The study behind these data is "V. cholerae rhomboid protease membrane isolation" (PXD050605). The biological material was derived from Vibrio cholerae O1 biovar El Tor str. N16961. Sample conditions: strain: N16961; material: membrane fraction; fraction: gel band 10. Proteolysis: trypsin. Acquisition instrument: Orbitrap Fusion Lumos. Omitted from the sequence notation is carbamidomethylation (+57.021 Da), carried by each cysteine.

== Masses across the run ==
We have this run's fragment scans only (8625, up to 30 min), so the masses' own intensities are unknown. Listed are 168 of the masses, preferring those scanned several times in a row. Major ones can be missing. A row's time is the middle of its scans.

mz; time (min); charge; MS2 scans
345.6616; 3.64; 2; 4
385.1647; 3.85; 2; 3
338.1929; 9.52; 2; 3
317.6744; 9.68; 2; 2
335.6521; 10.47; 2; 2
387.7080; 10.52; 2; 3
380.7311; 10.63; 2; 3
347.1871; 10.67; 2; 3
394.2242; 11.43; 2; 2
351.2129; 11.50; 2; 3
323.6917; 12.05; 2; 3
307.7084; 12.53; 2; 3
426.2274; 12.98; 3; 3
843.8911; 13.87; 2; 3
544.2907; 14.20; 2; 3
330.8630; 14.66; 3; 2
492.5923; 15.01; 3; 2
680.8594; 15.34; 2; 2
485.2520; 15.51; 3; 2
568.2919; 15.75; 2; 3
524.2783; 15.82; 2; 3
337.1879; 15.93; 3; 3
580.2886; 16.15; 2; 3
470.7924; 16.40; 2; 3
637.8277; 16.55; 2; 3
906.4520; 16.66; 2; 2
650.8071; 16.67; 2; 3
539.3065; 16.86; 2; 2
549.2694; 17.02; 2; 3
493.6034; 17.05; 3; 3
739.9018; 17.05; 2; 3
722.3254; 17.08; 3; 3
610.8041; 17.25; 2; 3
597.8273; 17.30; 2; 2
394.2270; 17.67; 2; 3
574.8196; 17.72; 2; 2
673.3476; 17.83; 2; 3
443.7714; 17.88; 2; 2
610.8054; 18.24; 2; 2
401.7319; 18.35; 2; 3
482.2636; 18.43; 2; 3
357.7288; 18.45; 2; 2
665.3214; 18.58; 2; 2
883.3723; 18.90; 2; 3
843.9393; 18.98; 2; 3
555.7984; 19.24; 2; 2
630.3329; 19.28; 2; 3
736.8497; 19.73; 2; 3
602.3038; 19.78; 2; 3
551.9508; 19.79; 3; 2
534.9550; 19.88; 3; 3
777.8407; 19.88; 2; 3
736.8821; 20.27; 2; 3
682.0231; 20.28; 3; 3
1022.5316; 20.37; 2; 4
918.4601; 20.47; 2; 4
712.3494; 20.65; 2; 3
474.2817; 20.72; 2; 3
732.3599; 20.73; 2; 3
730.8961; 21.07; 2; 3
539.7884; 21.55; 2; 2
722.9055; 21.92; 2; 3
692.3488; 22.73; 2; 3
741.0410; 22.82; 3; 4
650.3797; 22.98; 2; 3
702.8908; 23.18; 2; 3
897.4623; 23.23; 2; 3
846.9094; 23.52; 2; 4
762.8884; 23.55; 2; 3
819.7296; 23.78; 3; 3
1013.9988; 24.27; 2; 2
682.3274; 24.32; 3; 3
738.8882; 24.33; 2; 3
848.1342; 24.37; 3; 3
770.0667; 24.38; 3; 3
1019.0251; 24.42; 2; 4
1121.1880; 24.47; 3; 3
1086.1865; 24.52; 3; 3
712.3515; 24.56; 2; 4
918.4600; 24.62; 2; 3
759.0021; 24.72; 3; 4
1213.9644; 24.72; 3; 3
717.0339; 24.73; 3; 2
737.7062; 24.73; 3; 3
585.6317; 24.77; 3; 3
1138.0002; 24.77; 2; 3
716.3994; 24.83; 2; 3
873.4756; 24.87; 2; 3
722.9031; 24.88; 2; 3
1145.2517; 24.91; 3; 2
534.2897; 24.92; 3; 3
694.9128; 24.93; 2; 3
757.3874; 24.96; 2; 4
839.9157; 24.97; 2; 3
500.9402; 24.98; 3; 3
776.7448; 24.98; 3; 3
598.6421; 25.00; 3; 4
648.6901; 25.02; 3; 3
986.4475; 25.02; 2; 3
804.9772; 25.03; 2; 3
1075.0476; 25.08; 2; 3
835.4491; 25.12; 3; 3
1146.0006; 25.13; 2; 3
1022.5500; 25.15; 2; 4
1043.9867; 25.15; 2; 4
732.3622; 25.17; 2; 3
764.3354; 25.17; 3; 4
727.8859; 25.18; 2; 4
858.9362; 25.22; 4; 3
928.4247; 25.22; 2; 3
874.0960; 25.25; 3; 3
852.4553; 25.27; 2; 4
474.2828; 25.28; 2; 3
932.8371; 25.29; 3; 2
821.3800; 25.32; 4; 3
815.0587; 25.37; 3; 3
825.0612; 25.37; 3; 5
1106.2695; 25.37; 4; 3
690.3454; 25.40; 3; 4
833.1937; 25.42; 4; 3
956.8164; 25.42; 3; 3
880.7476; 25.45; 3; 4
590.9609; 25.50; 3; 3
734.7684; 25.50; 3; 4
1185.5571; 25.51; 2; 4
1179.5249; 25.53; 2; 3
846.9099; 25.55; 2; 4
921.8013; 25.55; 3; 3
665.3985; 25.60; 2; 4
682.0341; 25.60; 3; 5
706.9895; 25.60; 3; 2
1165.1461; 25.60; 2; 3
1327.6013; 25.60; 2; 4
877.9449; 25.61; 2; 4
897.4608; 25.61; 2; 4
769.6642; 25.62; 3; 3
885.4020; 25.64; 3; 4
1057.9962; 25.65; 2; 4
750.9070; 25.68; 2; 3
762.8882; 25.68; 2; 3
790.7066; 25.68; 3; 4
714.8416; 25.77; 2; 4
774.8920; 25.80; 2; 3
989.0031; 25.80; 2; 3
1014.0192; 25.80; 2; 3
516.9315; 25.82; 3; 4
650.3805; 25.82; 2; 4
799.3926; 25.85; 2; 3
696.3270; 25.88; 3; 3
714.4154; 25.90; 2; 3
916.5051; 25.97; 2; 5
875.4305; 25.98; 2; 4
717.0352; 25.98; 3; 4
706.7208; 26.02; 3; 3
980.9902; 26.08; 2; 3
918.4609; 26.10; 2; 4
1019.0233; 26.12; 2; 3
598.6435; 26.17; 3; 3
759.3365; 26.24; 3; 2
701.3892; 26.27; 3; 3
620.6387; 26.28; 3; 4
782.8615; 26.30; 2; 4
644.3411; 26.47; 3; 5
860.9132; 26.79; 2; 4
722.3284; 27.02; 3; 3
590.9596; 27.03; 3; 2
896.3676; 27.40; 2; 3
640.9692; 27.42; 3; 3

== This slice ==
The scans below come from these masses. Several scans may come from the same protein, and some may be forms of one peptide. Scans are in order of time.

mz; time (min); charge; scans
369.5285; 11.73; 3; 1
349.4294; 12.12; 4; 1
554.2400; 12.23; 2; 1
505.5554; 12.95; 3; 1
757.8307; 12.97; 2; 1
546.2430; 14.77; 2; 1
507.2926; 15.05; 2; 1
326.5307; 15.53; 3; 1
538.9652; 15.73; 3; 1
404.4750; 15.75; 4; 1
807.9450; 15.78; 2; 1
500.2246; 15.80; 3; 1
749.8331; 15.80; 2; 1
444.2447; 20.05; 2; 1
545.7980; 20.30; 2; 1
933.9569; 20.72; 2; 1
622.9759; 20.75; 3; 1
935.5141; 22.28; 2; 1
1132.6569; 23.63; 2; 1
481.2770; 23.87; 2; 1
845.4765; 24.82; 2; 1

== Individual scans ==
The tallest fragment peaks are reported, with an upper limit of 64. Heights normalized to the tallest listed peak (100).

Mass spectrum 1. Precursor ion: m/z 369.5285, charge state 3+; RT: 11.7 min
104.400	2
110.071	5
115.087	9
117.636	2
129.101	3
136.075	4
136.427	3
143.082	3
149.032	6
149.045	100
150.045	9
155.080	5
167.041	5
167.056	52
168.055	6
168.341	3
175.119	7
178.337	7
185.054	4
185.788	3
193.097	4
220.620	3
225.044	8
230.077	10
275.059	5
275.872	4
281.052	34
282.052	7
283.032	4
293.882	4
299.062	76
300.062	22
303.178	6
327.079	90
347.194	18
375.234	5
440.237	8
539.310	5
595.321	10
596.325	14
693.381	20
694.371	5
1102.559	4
Labelled peaks: 175.12 -> y1 +R, 303.18 -> y3 +GA, 440.24 -> y4 +H, 220.62 -> y4^2+, 539.31 -> y5 +V, 596.33 -> y6 +G, 693.38 -> y7 +P, 347.19 -> y7^2+, 110.07 -> H immonium
Assignment: IDNAPGVHGAR, probability 90%
Source protein: Small ribosomal subunit protein uS4 (rpsD, Q9KP07)

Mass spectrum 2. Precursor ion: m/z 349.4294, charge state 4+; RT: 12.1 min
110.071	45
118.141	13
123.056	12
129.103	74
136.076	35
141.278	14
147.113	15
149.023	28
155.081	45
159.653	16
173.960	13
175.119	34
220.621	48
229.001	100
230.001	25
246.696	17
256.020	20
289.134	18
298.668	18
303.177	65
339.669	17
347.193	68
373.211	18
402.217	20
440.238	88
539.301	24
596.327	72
Relative to scan 1, the neutral mass is about 288.12 Da heavier. Recurring here: scan 1's y1, y3, y4, y4^2+, y5, y6 and y7^2+.
Labelled peaks: 175.12 -> y1 +R, 303.18 -> y3 +GA, 440.24 -> y4 +H, 220.62 -> y4^2+, 539.30 -> y5 +V, 596.33 -> y6 +G, 298.67 -> y6^2+, 347.19 -> y7^2+ +P, 289.13 -> b2 +CK, 402.22 -> b3 +I, 155.08 -> internal PG, 110.07 -> H immonium
Assignment: CKIDNAPGVHGAR, probability 99%
Source protein: Small ribosomal subunit protein uS4 (rpsD, Q9KP07)

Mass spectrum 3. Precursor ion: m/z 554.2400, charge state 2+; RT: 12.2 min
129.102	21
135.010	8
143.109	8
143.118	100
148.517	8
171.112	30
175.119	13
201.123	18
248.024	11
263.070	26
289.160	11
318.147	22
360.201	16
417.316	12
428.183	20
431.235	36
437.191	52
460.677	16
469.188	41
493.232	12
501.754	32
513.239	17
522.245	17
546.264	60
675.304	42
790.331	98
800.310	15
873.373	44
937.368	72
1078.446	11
Labelled peaks: 175.12 -> y1 +R, 289.16 -> y2 +N, 360.20 -> y3 +A, 431.24 -> y4 +A, 546.26 -> y5 +D, 675.30 -> y6 +E, 790.33 -> y7 +D, 937.37 -> y8 +M[Oxidation], 469.19 -> y8^2+, 171.11 -> b2 +GI, 318.15 -> b3 +M[Oxidation], 873.37 -> y8-CH4SO, 437.19 -> y8-CH4SO^2+, 460.68 -> y8-NH3^2+, 143.12 -> a2, 522.25 -> p-CH4SO^2+, 263.07 -> internal M[Oxidation]D
Assignment: GIM[Oxidation]DEDAANR, probability 99%
Source protein: Chemotaxis protein CheA (VC_2063, Q9KQD7)

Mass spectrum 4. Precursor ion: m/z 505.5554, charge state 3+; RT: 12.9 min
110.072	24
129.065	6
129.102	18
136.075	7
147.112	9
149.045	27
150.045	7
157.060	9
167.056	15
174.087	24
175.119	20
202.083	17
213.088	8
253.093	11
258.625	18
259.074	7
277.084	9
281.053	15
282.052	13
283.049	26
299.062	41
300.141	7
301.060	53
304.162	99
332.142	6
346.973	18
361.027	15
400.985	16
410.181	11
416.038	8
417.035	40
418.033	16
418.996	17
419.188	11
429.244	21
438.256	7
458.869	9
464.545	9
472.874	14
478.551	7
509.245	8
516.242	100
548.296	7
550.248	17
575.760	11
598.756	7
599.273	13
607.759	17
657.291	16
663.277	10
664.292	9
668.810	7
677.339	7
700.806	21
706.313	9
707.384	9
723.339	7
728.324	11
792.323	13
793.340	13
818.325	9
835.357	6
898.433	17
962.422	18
Labelled peaks: 175.12 -> y1 +R, 304.16 -> y2 +E, 419.19 -> y3 +D, 516.24 -> y4 +P, 258.63 -> y4^2+, 663.28 -> y5 +M[Oxidation], 332.14 -> y5^2+, 792.32 -> y6 +E, 962.42 -> y8 +GI, 550.25 -> y9^2+ +H, 607.76 -> y10^2+ +D, 657.29 -> y11^2+ +V, 700.81 -> y12^2+ +S, 202.08 -> b2 +NS, 723.34 -> b7, 300.14 -> y5-CH4SO^2+, 728.32 -> y6-CH4SO, 575.76 -> y10-CH4SO^2+, 598.76 -> y10-H2O^2+, 668.81 -> y12-CH4SO^2+, 706.31 -> b7-NH3, 835.36 -> b8-NH3, 174.09 -> a2, 213.09 -> internal PD, 253.09 -> internal DH, 259.07 -> internal EM[Oxidation]-H2O, 277.08 -> internal EM[Oxidation], 110.07 -> H immonium
Assignment: NSVDHGIEM[Oxidation]PDER, probability 99%
Source protein: Chemotaxis protein CheA (VC_2063, Q9KQD7)

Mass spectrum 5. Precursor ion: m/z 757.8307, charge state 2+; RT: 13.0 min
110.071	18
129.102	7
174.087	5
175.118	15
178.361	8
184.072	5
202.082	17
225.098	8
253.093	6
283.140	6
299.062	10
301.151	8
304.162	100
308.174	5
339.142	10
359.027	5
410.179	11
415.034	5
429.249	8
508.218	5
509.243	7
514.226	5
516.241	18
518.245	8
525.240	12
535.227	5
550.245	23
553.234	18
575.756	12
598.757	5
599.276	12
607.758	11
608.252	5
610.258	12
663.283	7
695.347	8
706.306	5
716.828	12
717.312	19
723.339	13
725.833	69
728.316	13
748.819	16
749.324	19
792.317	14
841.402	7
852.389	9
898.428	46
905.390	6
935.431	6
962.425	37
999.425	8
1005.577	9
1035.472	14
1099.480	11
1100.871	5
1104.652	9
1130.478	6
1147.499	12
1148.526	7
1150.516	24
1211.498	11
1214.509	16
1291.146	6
Same neutral mass as scan 4, at another charge and at about the same time. Shared peaks include that scan's y1, y2, y4, y5, y6, y8, y9^2+ and y10^2+.
Labelled peaks: 175.12 -> y1 +R, 304.16 -> y2 +E, 516.24 -> y4 +PD, 663.28 -> y5 +M[Oxidation], 792.32 -> y6 +E, 905.39 -> y7 +I, 962.43 -> y8 +G, 1099.48 -> y9 +H, 550.25 -> y9^2+, 1214.51 -> y10 +D, 607.76 -> y10^2+, 202.08 -> b2 +NS, 301.15 -> b3 +V, 553.23 -> b5 +DH, 610.26 -> b6 +G, 723.34 -> b7 +I, 852.39 -> b8 +E, 999.43 -> b9 +M[Oxidation], 1211.50 -> b11 +PD, 599.28 -> y5-CH4SO, 728.32 -> y6-CH4SO, 841.40 -> y7-CH4SO, 898.43 -> y8-CH4SO, 518.25 -> y9-CH4SO^2+, 1150.52 -> y10-CH4SO, 575.76 -> y10-CH4SO^2+, 598.76 -> y10-H2O^2+, 184.07 -> b2-H2O, 283.14 -> b3-H2O, 535.23 -> b5-H2O, 706.31 -> b7-NH3, 1147.50 -> b11-CH4SO, 174.09 -> a2, 525.24 -> a5, 695.35 -> a7, 725.83 -> p-CH4SO^2+, 748.82 -> p-H2O^2+, 749.32 -> p-NH3^2+, 225.10 -> internal DH-CO, 253.09 -> internal DH, 308.17 -> internal HGI, 110.07 -> H immonium
Assignment: NSVDHGIEM[Oxidation]PDER, probability 99%
Source protein: Chemotaxis protein CheA (VC_2063, Q9KQD7)

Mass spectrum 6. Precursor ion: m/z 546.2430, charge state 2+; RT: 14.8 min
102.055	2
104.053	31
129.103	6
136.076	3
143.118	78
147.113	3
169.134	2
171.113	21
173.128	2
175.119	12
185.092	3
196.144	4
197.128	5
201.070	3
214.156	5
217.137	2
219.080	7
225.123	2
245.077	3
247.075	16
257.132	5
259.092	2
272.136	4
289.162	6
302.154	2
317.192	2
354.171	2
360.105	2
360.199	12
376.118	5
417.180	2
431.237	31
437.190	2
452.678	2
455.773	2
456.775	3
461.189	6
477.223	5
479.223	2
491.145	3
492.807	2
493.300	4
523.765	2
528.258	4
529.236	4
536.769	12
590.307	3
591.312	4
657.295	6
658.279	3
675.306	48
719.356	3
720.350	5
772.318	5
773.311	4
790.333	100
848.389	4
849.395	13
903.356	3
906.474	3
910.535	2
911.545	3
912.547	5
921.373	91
Against scan 3, this peptide measures about 15.99 Da lighter. Recurring here: that scan's b2, y1, y2, y3, y4, y6 and y7. Moved by the same mass, divided by the ion's charge: scan 3's b3 to 302.15, y8 to 921.37, y8^2+ to 461.19.
Labelled peaks: 175.12 -> y1 +R, 289.16 -> y2 +N, 360.20 -> y3 +A, 431.24 -> y4 +A, 675.31 -> y6 +ED, 790.33 -> y7 +D, 921.37 -> y8 +M, 461.19 -> y8^2+, 171.11 -> b2 +GI, 302.15 -> b3 +M, 417.18 -> b4 +D, 272.14 -> y2-NH3, 528.26 -> y5-H2O, 529.24 -> y5-NH3, 657.30 -> y6-H2O, 658.28 -> y6-NH3, 772.32 -> y7-H2O, 773.31 -> y7-NH3, 903.36 -> y8-H2O, 452.68 -> y8-NH3^2+, 143.12 -> a2, 219.08 -> internal MD-CO, 245.08 -> internal DE, 247.08 -> internal MD, 360.11 -> internal DED, 376.12 -> internal MDE, 491.15 -> internal MDED, 102.06 -> E immonium, 104.05 -> M immonium
Assignment: GIMDEDAANR, probability 99%
Source protein: Chemotaxis protein CheA (VC_2063, Q9KQD7)
Looks chimeric with: QIEEICAAR/2 at m/z 545.27, with 317.19 -> y3, 477.22 -> y4, 590.31 -> y5, 848.39 -> y7

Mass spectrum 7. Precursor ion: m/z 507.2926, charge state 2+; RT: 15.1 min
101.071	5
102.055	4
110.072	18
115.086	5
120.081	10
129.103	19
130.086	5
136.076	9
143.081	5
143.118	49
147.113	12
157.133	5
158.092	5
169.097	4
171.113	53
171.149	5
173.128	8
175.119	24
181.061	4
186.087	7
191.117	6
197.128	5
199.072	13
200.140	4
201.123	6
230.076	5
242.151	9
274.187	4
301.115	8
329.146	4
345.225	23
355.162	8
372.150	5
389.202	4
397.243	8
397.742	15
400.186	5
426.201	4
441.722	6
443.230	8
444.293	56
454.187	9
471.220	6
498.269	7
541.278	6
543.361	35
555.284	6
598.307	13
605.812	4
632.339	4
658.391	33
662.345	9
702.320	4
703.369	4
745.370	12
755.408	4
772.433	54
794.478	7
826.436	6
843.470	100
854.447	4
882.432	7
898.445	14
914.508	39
Labelled peaks: 175.12 -> y1 +R, 274.19 -> y2 +V, 345.23 -> y3 +A, 444.29 -> y4 +V, 543.36 -> y5 +V, 658.39 -> y6 +D, 772.43 -> y7 +N, 843.47 -> y8 +A, 914.51 -> y9 +A, 171.11 -> b2 +VA, 242.15 -> b3 +A, 471.22 -> b5 +ND, 158.09 -> y1-NH3, 755.41 -> y7-NH3, 826.44 -> y8-NH3, 143.12 -> a2, 115.09 -> internal AA-CO, 143.08 -> internal AA, 186.09 -> internal AN, 230.08 -> internal ND, 301.12 -> internal AND, 329.15 -> internal NDV, 372.15 -> internal AAND, 400.19 -> internal ANDV
Assignment: VAANDVVAVR, probability 99%
Source protein: Small ribosomal subunit protein uS4 (rpsD, Q9KP07)

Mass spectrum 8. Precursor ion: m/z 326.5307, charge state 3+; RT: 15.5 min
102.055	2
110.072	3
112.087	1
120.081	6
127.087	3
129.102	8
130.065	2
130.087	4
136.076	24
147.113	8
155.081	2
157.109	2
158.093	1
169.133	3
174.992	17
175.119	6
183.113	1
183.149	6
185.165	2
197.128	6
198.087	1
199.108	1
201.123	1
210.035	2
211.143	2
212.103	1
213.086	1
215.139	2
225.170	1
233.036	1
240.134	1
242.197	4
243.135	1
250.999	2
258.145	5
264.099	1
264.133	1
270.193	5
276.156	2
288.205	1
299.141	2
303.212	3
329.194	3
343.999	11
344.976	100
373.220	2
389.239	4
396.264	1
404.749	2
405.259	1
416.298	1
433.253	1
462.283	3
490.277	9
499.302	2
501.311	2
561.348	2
Labelled peaks: 147.11 -> y1 +K, 276.16 -> y2 +E, 389.24 -> y3 +L, 270.19 -> b2 +RI, 433.25 -> b3 +Y, 490.28 -> b4 +G, 129.10 -> y1-H2O, 130.09 -> y1-NH3, 258.15 -> y2-H2O, 127.09 -> b2-NH3^2+, 242.20 -> a2, 405.26 -> a3, 462.28 -> a4, 102.06 -> E immonium, 112.09 -> R-NH3 immonium, 136.08 -> Y immonium
Assignment: RIYGVLEK, probability 99%
Source protein: Small ribosomal subunit protein uS4 (rpsD, Q9KP07)

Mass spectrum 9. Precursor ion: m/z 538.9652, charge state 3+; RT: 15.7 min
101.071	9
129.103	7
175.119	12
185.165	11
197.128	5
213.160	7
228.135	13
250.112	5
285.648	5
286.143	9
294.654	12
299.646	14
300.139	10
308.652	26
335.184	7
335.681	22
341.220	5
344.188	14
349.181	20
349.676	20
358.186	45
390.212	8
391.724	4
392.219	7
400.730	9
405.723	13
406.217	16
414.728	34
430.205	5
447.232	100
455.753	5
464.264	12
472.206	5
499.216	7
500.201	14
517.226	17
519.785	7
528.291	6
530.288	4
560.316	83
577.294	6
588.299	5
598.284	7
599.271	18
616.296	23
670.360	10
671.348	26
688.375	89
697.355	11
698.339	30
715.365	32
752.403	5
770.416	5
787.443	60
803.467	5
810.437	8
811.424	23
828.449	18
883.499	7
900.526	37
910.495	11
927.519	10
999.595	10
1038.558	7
Labelled peaks: 175.12 -> y1 +R, 390.21 -> y3 +SQ, 447.23 -> y4 +G, 560.32 -> y5 +I, 688.38 -> y6 +Q, 787.44 -> y7 +V, 900.53 -> y8 +I, 999.60 -> y9 +V, 517.23 -> b5, 616.30 -> b6 +V, 308.65 -> b6^2+, 715.37 -> b7 +V, 358.19 -> b7^2+, 828.45 -> b8 +I, 414.73 -> b8^2+, 927.52 -> b9 +V, 464.26 -> b9^2+, 528.29 -> b10^2+ +Q, 430.21 -> y4-NH3, 670.36 -> y6-H2O, 671.35 -> y6-NH3, 770.42 -> y7-NH3, 883.50 -> y8-NH3, 499.22 -> b5-H2O, 500.20 -> b5-NH3, 250.11 -> b5-H2O^2+, 598.28 -> b6-H2O, 599.27 -> b6-NH3, 299.65 -> b6-H2O^2+, 300.14 -> b6-NH3^2+, 697.36 -> b7-H2O, 698.34 -> b7-NH3, 349.18 -> b7-H2O^2+, 349.68 -> b7-NH3^2+, 810.44 -> b8-H2O, 811.42 -> b8-NH3, 405.72 -> b8-H2O^2+, 406.22 -> b8-NH3^2+, 910.50 -> b9-NH3, 455.75 -> b9-NH3^2+, 1038.56 -> b10-NH3, 101.07 -> a1, 588.30 -> a6, 185.17 -> internal VI-CO, 213.16 -> internal VI, 228.14 -> internal VQ, 341.22 -> internal IVQ
Assignment: QGHGHVVIVQIGSQR, probability 99%
Source protein: Chemotaxis protein CheA (VC_2063, Q9KQD7)

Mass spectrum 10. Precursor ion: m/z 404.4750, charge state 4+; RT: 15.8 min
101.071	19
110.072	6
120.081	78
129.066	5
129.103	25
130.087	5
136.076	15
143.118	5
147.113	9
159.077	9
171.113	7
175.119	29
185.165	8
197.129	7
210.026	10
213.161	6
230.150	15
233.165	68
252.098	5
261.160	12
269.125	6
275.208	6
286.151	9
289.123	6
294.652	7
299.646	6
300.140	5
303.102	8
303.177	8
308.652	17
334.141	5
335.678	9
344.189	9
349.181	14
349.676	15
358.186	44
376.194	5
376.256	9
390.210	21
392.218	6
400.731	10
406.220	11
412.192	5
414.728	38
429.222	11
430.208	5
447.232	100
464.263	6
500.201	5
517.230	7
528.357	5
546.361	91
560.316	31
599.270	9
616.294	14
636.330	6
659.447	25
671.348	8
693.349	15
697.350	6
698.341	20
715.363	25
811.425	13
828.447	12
Same neutral mass as scan 9, in a different charge state and at about the same time. The peaks in common include that scan's b7^2+, b8, b8^2+, b9^2+, y1, y3, y4 and y5.
Labelled peaks: 175.12 -> y1 +R, 303.18 -> y2 +Q, 390.21 -> y3 +S, 447.23 -> y4 +G, 560.32 -> y5 +I, 517.23 -> b5, 616.29 -> b6 +V, 308.65 -> b6^2+, 715.36 -> b7 +V, 358.19 -> b7^2+, 828.45 -> b8 +I, 414.73 -> b8^2+, 464.26 -> b9^2+ +V, 286.15 -> y2-NH3, 429.22 -> y4-H2O, 430.21 -> y4-NH3, 671.35 -> y6-NH3, 500.20 -> b5-NH3, 599.27 -> b6-NH3, 299.65 -> b6-H2O^2+, 300.14 -> b6-NH3^2+, 697.35 -> b7-H2O, 698.34 -> b7-NH3, 349.18 -> b7-H2O^2+, 349.68 -> b7-NH3^2+, 811.43 -> b8-NH3, 101.07 -> a1, 143.12 -> internal IG-CO, 171.11 -> internal IG, 185.17 -> internal VI-CO, 213.16 -> internal VI, 110.07 -> H immonium
Assignment: QGHGHVVIVQIGSQR, probability 99%
Source protein: Chemotaxis protein CheA (VC_2063, Q9KQD7)

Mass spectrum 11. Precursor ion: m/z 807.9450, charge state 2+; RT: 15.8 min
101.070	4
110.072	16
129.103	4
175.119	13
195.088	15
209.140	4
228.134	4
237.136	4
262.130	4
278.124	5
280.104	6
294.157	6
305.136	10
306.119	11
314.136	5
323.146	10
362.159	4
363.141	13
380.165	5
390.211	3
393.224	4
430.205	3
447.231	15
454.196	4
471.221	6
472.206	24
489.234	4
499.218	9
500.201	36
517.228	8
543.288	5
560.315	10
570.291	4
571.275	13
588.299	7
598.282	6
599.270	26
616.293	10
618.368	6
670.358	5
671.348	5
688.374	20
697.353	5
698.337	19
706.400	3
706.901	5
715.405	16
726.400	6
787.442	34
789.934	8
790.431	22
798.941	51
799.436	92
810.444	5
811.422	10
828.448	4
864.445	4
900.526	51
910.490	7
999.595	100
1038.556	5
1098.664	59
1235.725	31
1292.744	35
The same neutral mass as scan 9, at another charge and at about the same time. Recurring here: scan 9's y1, y3, y4, y5, y6, y7, y8 and y9.
Labelled peaks: 175.12 -> y1 +R, 390.21 -> y3 +SQ, 447.23 -> y4 +G, 560.32 -> y5 +I, 688.37 -> y6 +Q, 787.44 -> y7 +V, 900.53 -> y8 +I, 999.60 -> y9 +V, 1098.66 -> y10 +V, 1235.73 -> y11 +H, 618.37 -> y11^2+, 1292.74 -> y12 +G, 715.41 -> y13^2+ +H, 323.15 -> b3 +QGH, 380.17 -> b4 +G, 517.23 -> b5 +H, 616.29 -> b6 +V, 828.45 -> b8 +VI, 430.21 -> y4-NH3, 543.29 -> y5-NH3, 670.36 -> y6-H2O, 671.35 -> y6-NH3, 706.40 -> y13-H2O^2+, 305.14 -> b3-H2O, 306.12 -> b3-NH3, 362.16 -> b4-H2O, 363.14 -> b4-NH3, 499.22 -> b5-H2O, 500.20 -> b5-NH3, 598.28 -> b6-H2O, 599.27 -> b6-NH3, 697.35 -> b7-H2O, 698.34 -> b7-NH3, 810.44 -> b8-H2O, 811.42 -> b8-NH3, 910.49 -> b9-NH3, 1038.56 -> b10-NH3, 101.07 -> a1, 489.23 -> a5, 588.30 -> a6, 798.94 -> p-H2O^2+, 799.44 -> p-NH3^2+, 195.09 -> internal GH, 209.14 -> internal HV-CO, 228.13 -> internal VQ, 237.14 -> internal HV, 294.16 -> internal GHV, 393.22 -> internal GHVV, 110.07 -> H immonium, 706.90 -> y13-H2O^2+ isotope
Assignment: QGHGHVVIVQIGSQR, probability 99%
Source protein: Chemotaxis protein CheA (VC_2063, Q9KQD7)

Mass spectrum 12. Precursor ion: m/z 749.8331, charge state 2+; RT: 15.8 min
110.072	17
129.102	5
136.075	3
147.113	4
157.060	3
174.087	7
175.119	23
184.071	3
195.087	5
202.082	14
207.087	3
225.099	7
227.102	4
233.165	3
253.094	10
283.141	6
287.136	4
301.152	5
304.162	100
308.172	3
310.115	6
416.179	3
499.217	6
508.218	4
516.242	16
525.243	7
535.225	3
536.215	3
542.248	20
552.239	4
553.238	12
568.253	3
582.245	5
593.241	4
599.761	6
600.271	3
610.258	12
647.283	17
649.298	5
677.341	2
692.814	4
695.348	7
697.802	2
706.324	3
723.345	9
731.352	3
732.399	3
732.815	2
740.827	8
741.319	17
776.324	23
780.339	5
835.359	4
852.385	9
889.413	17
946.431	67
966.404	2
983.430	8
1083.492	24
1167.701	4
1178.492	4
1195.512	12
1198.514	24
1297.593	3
Compared with scan 4, this peptide measures about 15.99 Da lighter. The peaks in common include scan 4's b2, b7, y1, y2 and y4. Moved by the same mass, divided by the ion's charge: scan 4's y5 to 647.28, y6 to 776.32, y8 to 946.43, y9^2+ to 542.25, y10^2+ to 599.76.
Labelled peaks: 175.12 -> y1 +R, 304.16 -> y2 +E, 516.24 -> y4 +PD, 647.28 -> y5 +M, 776.32 -> y6 +E, 889.41 -> y7 +I, 946.43 -> y8 +G, 1083.49 -> y9 +H, 542.25 -> y9^2+, 1198.51 -> y10 +D, 599.76 -> y10^2+, 1297.59 -> y11 +V, 649.30 -> y11^2+, 692.81 -> y12^2+ +S, 202.08 -> b2 +NS, 301.15 -> b3 +V, 416.18 -> b4 +D, 553.24 -> b5 +H, 610.26 -> b6 +G, 723.35 -> b7 +I, 852.39 -> b8 +E, 983.43 -> b9 +M, 1195.51 -> b11 +PD, 287.14 -> y2-NH3, 499.22 -> y4-NH3, 184.07 -> b2-H2O, 283.14 -> b3-H2O, 535.23 -> b5-H2O, 536.22 -> b5-NH3, 706.32 -> b7-NH3, 835.36 -> b8-NH3, 966.40 -> b9-NH3, 1178.49 -> b11-NH3, 174.09 -> a2, 525.24 -> a5, 695.35 -> a7, 740.83 -> p-H2O^2+, 741.32 -> p-NH3^2+, 195.09 -> internal HG, 225.10 -> internal DH-CO, 253.09 -> internal DH, 308.17 -> internal HGI, 310.12 -> internal DHG, 110.07 -> H immonium
Assignment: NSVDHGIEMPDER, probability 99%
Source protein: Chemotaxis protein CheA (VC_2063, Q9KQD7)

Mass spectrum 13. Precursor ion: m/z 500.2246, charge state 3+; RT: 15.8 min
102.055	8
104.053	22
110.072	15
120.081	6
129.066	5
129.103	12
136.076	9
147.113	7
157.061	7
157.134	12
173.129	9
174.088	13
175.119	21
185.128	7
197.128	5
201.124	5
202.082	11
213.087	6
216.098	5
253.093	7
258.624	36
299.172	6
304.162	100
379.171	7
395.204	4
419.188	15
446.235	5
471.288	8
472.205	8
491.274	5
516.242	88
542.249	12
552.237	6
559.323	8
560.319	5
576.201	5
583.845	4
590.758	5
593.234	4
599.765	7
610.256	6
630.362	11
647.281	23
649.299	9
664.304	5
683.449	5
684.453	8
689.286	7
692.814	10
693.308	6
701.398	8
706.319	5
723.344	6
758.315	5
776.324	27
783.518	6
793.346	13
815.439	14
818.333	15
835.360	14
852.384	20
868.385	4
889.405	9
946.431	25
Same neutral mass as scan 12, at another charge and at about the same time. The peaks in common include scan 12's y5, y6, y7, y8, y9^2+, y10^2+, y11^2+ and y12^2+.
Labelled peaks: 175.12 -> y1 +R, 304.16 -> y2 +E, 419.19 -> y3 +D, 516.24 -> y4 +P, 258.62 -> y4^2+, 647.28 -> y5 +M, 776.32 -> y6 +E, 889.41 -> y7 +I, 946.43 -> y8 +G, 542.25 -> y9^2+ +H, 599.77 -> y10^2+ +D, 649.30 -> y11^2+ +V, 692.81 -> y12^2+ +S, 202.08 -> b2 +NS, 610.26 -> b6, 723.34 -> b7 +I, 852.38 -> b8 +E, 758.32 -> y6-H2O, 590.76 -> y10-H2O^2+, 593.23 -> b6-NH3, 706.32 -> b7-NH3, 835.36 -> b8-NH3, 174.09 -> a2, 213.09 -> internal PD, 253.09 -> internal DH, 102.06 -> E immonium, 104.05 -> M immonium, 110.07 -> H immonium
Assignment: NSVDHGIEMPDER, probability 99%
Source protein: Chemotaxis protein CheA (VC_2063, Q9KQD7)

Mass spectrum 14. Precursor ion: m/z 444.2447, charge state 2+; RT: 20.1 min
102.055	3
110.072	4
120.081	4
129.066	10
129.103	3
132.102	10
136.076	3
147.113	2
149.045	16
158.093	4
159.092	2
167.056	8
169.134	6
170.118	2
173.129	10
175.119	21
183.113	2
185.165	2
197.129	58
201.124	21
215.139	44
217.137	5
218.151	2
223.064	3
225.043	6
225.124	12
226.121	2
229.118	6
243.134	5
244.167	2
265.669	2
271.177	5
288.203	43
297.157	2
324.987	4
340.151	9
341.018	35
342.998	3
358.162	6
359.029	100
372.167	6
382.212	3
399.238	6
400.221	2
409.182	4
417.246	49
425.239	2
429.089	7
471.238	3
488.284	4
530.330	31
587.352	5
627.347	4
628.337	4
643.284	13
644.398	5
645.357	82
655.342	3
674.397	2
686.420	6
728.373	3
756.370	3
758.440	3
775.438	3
Labelled peaks: 175.12 -> y1 +R, 288.20 -> y2 +L, 417.25 -> y3 +E, 530.33 -> y4 +L, 265.67 -> y4^2+, 645.36 -> y5 +D, 758.44 -> y6 +I, 243.13 -> b2 +EI, 358.16 -> b3 +D, 158.09 -> y1-NH3, 271.18 -> y2-NH3, 399.24 -> y3-H2O, 400.22 -> y3-NH3, 627.35 -> y5-H2O, 225.12 -> b2-H2O, 340.15 -> b3-H2O, 102.06 -> a1, 215.14 -> a2, 201.12 -> internal ID-CO, 229.12 -> internal ID
Assignment: EIDLELR, probability 99%
Source protein: Chemotaxis protein CheA (VC_2063, Q9KQD7)

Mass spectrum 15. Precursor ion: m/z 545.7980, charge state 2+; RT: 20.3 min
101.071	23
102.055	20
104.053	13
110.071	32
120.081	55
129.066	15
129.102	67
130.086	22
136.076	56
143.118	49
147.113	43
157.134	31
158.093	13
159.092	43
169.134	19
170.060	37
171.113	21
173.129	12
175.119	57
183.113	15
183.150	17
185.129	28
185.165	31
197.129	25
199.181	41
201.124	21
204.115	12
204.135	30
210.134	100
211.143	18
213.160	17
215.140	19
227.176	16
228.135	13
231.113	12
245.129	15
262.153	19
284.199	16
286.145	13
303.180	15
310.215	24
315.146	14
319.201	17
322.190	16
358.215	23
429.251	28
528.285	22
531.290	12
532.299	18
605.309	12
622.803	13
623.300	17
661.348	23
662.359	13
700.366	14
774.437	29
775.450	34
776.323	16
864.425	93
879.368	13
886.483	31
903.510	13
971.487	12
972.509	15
Labelled peaks: 175.12 -> y1 +R, 322.19 -> y2 +F, 864.43 -> y7, 227.18 -> b2 +LL, 284.20 -> b3 +G, 158.09 -> y1-NH3, 532.30 -> y4-H2O, 199.18 -> a2, 101.07 -> Q immonium, 102.06 -> E immonium, 120.08 -> F immonium
Assignment: LLGEQVEFR, probability 95%
Source protein: Septum site-determining protein MinD (VC_1960, Q9KQN8)

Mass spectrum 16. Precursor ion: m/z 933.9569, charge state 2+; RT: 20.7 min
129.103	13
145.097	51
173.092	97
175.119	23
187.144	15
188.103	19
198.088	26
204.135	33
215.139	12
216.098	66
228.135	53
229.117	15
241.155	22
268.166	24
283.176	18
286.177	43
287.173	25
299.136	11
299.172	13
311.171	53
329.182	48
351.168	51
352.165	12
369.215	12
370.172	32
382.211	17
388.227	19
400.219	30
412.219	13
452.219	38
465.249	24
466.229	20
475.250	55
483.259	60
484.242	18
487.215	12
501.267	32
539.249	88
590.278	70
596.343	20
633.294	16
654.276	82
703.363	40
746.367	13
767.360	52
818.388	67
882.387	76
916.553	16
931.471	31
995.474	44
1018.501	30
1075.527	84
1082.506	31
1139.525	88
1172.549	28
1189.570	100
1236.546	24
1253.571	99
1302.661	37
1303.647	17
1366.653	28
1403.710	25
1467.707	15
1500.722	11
Labelled peaks: 204.14 -> y2 +GK, 351.17 -> y3 +M[Oxidation], 452.22 -> y4 +T, 539.25 -> y5 +S, 654.28 -> y6 +D, 767.36 -> y7 +I, 882.39 -> y8 +D, 995.47 -> y9 +I, 1082.51 -> y10 +S, 1139.53 -> y11 +G, 1253.57 -> y12 +N, 1366.65 -> y13 +L, 1467.71 -> y14 +T, 173.09 -> b2 +TA, 286.18 -> b3 +I, 400.22 -> b4 +N, 501.27 -> b5 +T, 129.10 -> y1-H2O, 287.17 -> y3-CH4SO, 475.25 -> y5-CH4SO, 590.28 -> y6-CH4SO, 703.36 -> y7-CH4SO, 818.39 -> y8-CH4SO, 931.47 -> y9-CH4SO, 1018.50 -> y10-CH4SO, 1075.53 -> y11-CH4SO, 1189.57 -> y12-CH4SO, 1236.55 -> y12-NH3, 1302.66 -> y13-CH4SO, 1403.71 -> y14-CH4SO, 268.17 -> b3-H2O, 382.21 -> b4-H2O, 483.26 -> b5-H2O, 484.24 -> b5-NH3, 596.34 -> b6-H2O, 145.10 -> a2, 187.14 -> internal TL-CO, 188.10 -> internal NT-CO, 198.09 -> internal NT-H2O, 215.14 -> internal TL, 216.10 -> internal NT, 228.14 -> internal IN, 229.12 -> internal ID, 299.17 -> internal AIN, 311.17 -> internal INT-H2O, 329.18 -> internal INT
Assignment: TAINTLNGSIDIDSTM[Oxidation]GK, probability 99%
Source protein: Chemotaxis protein CheA (VC_2063, Q9KQD7)

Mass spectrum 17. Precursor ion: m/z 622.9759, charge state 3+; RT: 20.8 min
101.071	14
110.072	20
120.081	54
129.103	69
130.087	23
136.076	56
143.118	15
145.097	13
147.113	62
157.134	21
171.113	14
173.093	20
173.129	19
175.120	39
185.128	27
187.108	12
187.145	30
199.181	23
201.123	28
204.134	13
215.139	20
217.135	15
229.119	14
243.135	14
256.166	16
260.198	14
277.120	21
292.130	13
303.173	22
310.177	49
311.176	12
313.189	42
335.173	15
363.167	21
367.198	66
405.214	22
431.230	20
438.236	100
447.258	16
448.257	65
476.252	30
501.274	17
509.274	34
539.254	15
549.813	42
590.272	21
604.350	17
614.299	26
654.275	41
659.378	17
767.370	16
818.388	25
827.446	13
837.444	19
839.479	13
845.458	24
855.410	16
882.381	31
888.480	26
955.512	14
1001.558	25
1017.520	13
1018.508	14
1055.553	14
Same neutral mass as scan 16, at another charge and at about the same time. Recurring here: that scan's b2, b5, y2, y5, y6, y7 and y8.
Labelled peaks: 147.11 -> y1 +K, 204.13 -> y2 +G, 539.25 -> y5 +STM[Oxidation], 654.28 -> y6 +D, 767.37 -> y7 +I, 882.38 -> y8 +D, 173.09 -> b2 +TA, 501.27 -> b5 +INT, 129.10 -> y1-H2O, 130.09 -> y1-NH3, 187.11 -> y2-NH3, 818.39 -> y8-CH4SO, 1018.51 -> y10-CH4SO, 855.41 -> b9-NH3, 145.10 -> a2
Assignment: TAINTLNGSIDIDSTM[Oxidation]GK, probability 90%
Source protein: Chemotaxis protein CheA (VC_2063, Q9KQD7)

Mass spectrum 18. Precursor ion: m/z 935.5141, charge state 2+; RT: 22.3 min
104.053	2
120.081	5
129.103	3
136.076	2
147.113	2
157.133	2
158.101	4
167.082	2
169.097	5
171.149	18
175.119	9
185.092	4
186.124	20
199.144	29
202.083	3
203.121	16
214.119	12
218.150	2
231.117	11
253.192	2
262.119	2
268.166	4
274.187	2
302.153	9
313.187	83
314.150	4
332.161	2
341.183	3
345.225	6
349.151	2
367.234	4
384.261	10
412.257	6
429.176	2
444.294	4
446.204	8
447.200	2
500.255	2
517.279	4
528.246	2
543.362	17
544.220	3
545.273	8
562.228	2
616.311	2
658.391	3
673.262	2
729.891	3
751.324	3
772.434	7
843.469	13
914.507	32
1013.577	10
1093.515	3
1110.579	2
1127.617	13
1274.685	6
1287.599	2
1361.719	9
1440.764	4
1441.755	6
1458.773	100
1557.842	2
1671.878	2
Relative to scan 7, this peptide measures about 856.44 Da heavier. The peaks in common include that scan's y2, y3, y4, y5, y6, y7, y8 and y9.
Labelled peaks: 175.12 -> y1 +R, 274.19 -> y2 +V, 345.23 -> y3 +A, 444.29 -> y4 +V, 543.36 -> y5 +V, 658.39 -> y6 +D, 772.43 -> y7 +N, 843.47 -> y8 +A, 914.51 -> y9 +A, 1013.58 -> y10 +V, 1127.62 -> y11 +N, 1274.69 -> y12 +F, 1361.72 -> y13 +S, 1458.77 -> y14 +P, 729.89 -> y14^2+, 1557.84 -> y15 +V, 1671.88 -> y16 +N, 199.14 -> b2 +VV, 313.19 -> b3 +N, 412.26 -> b4 +V, 1440.76 -> y14-H2O, 1441.76 -> y14-NH3, 171.15 -> a2, 384.26 -> a4, 167.08 -> internal PS-H2O, 185.09 -> internal PS, 186.12 -> internal VN-CO, 214.12 -> internal VN, 262.12 -> internal FN, 314.15 -> internal PSF-H2O, 332.16 -> internal PSF, 349.15 -> internal SFN, 446.20 -> internal PSFN, 545.27 -> internal PSFNV, 120.08 -> F immonium
Assignment: VVNVPSFNVAANDVVAVR, probability 99%
Source protein: Small ribosomal subunit protein uS4 (rpsD, Q9KP07)
Looks chimeric with: MVALSNYFFDTTQGHTQINCCVAK/3 at m/z 935.76, with 147.11 -> y1, 218.15 -> y2, 231.12 -> b2, 302.15 -> b3, 616.31 -> b6, 751.32 -> y6, 1093.52 -> y9, 1287.60 -> y11

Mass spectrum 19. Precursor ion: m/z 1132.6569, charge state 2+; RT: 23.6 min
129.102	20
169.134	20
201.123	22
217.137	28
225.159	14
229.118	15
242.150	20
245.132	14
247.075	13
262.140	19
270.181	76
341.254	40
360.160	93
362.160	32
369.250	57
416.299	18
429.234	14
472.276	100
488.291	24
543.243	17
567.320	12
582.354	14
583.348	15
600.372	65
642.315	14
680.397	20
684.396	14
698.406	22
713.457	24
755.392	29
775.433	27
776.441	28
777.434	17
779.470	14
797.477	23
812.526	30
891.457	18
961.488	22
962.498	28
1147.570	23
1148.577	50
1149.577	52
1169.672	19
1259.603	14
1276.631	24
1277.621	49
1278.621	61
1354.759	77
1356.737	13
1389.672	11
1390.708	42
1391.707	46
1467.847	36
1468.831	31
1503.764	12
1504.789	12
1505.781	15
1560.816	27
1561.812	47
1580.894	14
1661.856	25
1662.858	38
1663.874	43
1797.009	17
Labelled peaks: 262.14 -> y2 +DK, 472.28 -> y4 +PL, 600.37 -> y5 +K, 713.46 -> y6 +I, 812.53 -> y7 +V, 1169.67 -> y10 +EEV, 1354.76 -> y12 +GQ, 1467.85 -> y13 +I, 1797.01 -> y16 +DTL, 270.18 -> b3 +VGL, 369.25 -> b4 +V, 583.35 -> b6 +VD, 684.40 -> b7 +T, 797.48 -> b8 +L, 779.47 -> b8-H2O, 129.10 -> a2, 341.25 -> a4, 429.23 -> internal VDTL
Assignment: VGLVVDTLIGQEEVVIKPLDK, probability 99%
Source protein: Chemotaxis protein CheA (VC_2063, Q9KQD7)
Looks chimeric with: LMDLQTGLIEWADETEIRK/2 at m/z 1131.08, with 245.13 -> b2, 360.16 -> b3, 416.30 -> y3, 775.43 -> y6, 1147.57 -> y9

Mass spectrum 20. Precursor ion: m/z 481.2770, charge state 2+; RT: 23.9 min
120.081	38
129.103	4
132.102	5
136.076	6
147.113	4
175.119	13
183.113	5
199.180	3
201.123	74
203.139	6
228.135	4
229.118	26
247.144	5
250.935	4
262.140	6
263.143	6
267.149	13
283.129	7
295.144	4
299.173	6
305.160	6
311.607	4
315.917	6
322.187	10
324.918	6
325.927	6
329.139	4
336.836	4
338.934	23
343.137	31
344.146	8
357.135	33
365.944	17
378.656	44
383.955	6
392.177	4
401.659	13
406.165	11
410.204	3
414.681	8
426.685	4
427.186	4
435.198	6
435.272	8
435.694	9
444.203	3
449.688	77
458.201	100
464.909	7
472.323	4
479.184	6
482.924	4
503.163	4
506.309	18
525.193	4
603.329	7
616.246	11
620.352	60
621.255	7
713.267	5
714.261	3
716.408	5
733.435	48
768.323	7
Labelled peaks: 175.12 -> y1 +R, 322.19 -> y2 +F, 435.27 -> y3 +I, 506.31 -> y4 +A, 620.35 -> y5 +N, 733.44 -> y6 +L, 229.12 -> b2 +DL, 305.16 -> y2-NH3, 603.33 -> y5-NH3, 716.41 -> y6-NH3, 201.12 -> a2, 299.17 -> internal LNA, 120.08 -> F immonium
Assignment: DLLNAIFR, probability 99%
Source protein: Chemotaxis protein CheA (VC_2063, Q9KQD7)

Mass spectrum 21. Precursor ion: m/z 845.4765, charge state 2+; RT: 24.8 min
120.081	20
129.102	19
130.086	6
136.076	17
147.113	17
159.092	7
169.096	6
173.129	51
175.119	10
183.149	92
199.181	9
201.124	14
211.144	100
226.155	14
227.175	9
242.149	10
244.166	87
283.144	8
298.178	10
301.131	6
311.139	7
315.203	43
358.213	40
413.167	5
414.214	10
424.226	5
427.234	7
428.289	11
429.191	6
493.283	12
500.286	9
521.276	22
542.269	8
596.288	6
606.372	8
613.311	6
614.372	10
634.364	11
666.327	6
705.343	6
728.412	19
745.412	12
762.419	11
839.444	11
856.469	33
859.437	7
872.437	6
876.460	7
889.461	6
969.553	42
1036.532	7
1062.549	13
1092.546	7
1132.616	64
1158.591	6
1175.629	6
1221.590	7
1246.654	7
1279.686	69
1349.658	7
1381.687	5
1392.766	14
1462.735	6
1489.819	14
Labelled peaks: 147.11 -> y1 +K, 244.17 -> y2 +P, 315.20 -> y3 +A, 428.29 -> y4 +L, 614.37 -> y5 +W, 728.41 -> y6 +N, 856.47 -> y7 +Q, 969.55 -> y8 +L, 1132.62 -> y9 +Y, 1279.69 -> y10 +F, 1392.77 -> y11 +L, 1489.82 -> y12 +P, 745.41 -> y12^2+, 201.12 -> b2 +SI, 298.18 -> b3 +P, 129.10 -> y1-H2O, 130.09 -> y1-NH3, 226.16 -> y2-H2O, 839.44 -> y7-NH3, 173.13 -> a2, 169.10 -> internal AP, 183.15 -> internal IP-CO, 211.14 -> internal IP, 242.15 -> internal LQ, 283.14 -> internal FY-CO, 301.13 -> internal NW, 311.14 -> internal FY, 358.21 -> internal PLF, 414.21 -> internal NWL, 424.23 -> internal LFY, 429.19 -> internal QNW, 521.28 -> internal PLFY, 542.27 -> internal LQNW, 634.36 -> internal PLFYL, 762.42 -> internal PLFYLQ, 120.08 -> F immonium, 136.08 -> Y immonium, 159.09 -> W immonium
Assignment: SIPLFYLQNWLAPK, probability 90%
Source protein: Chemotaxis protein CheA (VC_2063, Q9KQD7)

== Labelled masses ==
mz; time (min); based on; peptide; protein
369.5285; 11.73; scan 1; IDNAPGVHGAR; rpsD
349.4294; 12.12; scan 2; CKIDNAPGVHGAR; rpsD
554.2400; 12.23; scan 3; GIM[Oxidation]DEDAANR; Chemotaxis protein CheA (Q9KQD7)
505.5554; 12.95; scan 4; NSVDHGIEM[Oxidation]PDER; Chemotaxis protein CheA (Q9KQD7)
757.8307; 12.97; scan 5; NSVDHGIEM[Oxidation]PDER; Chemotaxis protein CheA (Q9KQD7)
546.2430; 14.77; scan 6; GIMDEDAANR; Chemotaxis protein CheA (Q9KQD7)
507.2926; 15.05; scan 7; VAANDVVAVR; rpsD
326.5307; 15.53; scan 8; RIYGVLEK; rpsD
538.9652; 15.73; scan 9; QGHGHVVIVQIGSQR; Chemotaxis protein CheA (Q9KQD7)
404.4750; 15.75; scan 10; QGHGHVVIVQIGSQR; Chemotaxis protein CheA (Q9KQD7)
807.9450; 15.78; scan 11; QGHGHVVIVQIGSQR; Chemotaxis protein CheA (Q9KQD7)
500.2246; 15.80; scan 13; NSVDHGIEMPDER; Chemotaxis protein CheA (Q9KQD7)
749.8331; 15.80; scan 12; NSVDHGIEMPDER; Chemotaxis protein CheA (Q9KQD7)
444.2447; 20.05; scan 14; EIDLELR; Chemotaxis protein CheA (Q9KQD7)
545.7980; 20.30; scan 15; LLGEQVEFR; Septum site-determining protein MinD (Q9KQN8)
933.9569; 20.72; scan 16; TAINTLNGSIDIDSTM[Oxidation]GK; Chemotaxis protein CheA (Q9KQD7)
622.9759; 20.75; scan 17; TAINTLNGSIDIDSTM[Oxidation]GK; Chemotaxis protein CheA (Q9KQD7)
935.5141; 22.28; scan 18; VVNVPSFNVAANDVVAVR; rpsD
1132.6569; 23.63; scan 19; VGLVVDTLIGQEEVVIKPLDK; Chemotaxis protein CheA (Q9KQD7)
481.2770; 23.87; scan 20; DLLNAIFR; Chemotaxis protein CheA (Q9KQD7)
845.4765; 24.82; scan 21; SIPLFYLQNWLAPK; Chemotaxis protein CheA (Q9KQD7)

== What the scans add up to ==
- Scans 1, 2, 7, 8 and 18: 5 peptides of Small ribosomal subunit protein uS4 (rpsD, Q9KP07). These scans cover residues 32-44, 63-70 and 129-146 of its 206 residues.
- Scans 3, 4, 5, 6, 9, 10, 11, 12, 13, 14, 16, 17, 19, 20 and 21: 8 peptides of Chemotaxis protein CheA (VC_2063, Q9KQD7). These scans cover residues 39-46, 481-487, 511-523, 569-578, 614-631, 691-704 and 712-747 of its 785 residues.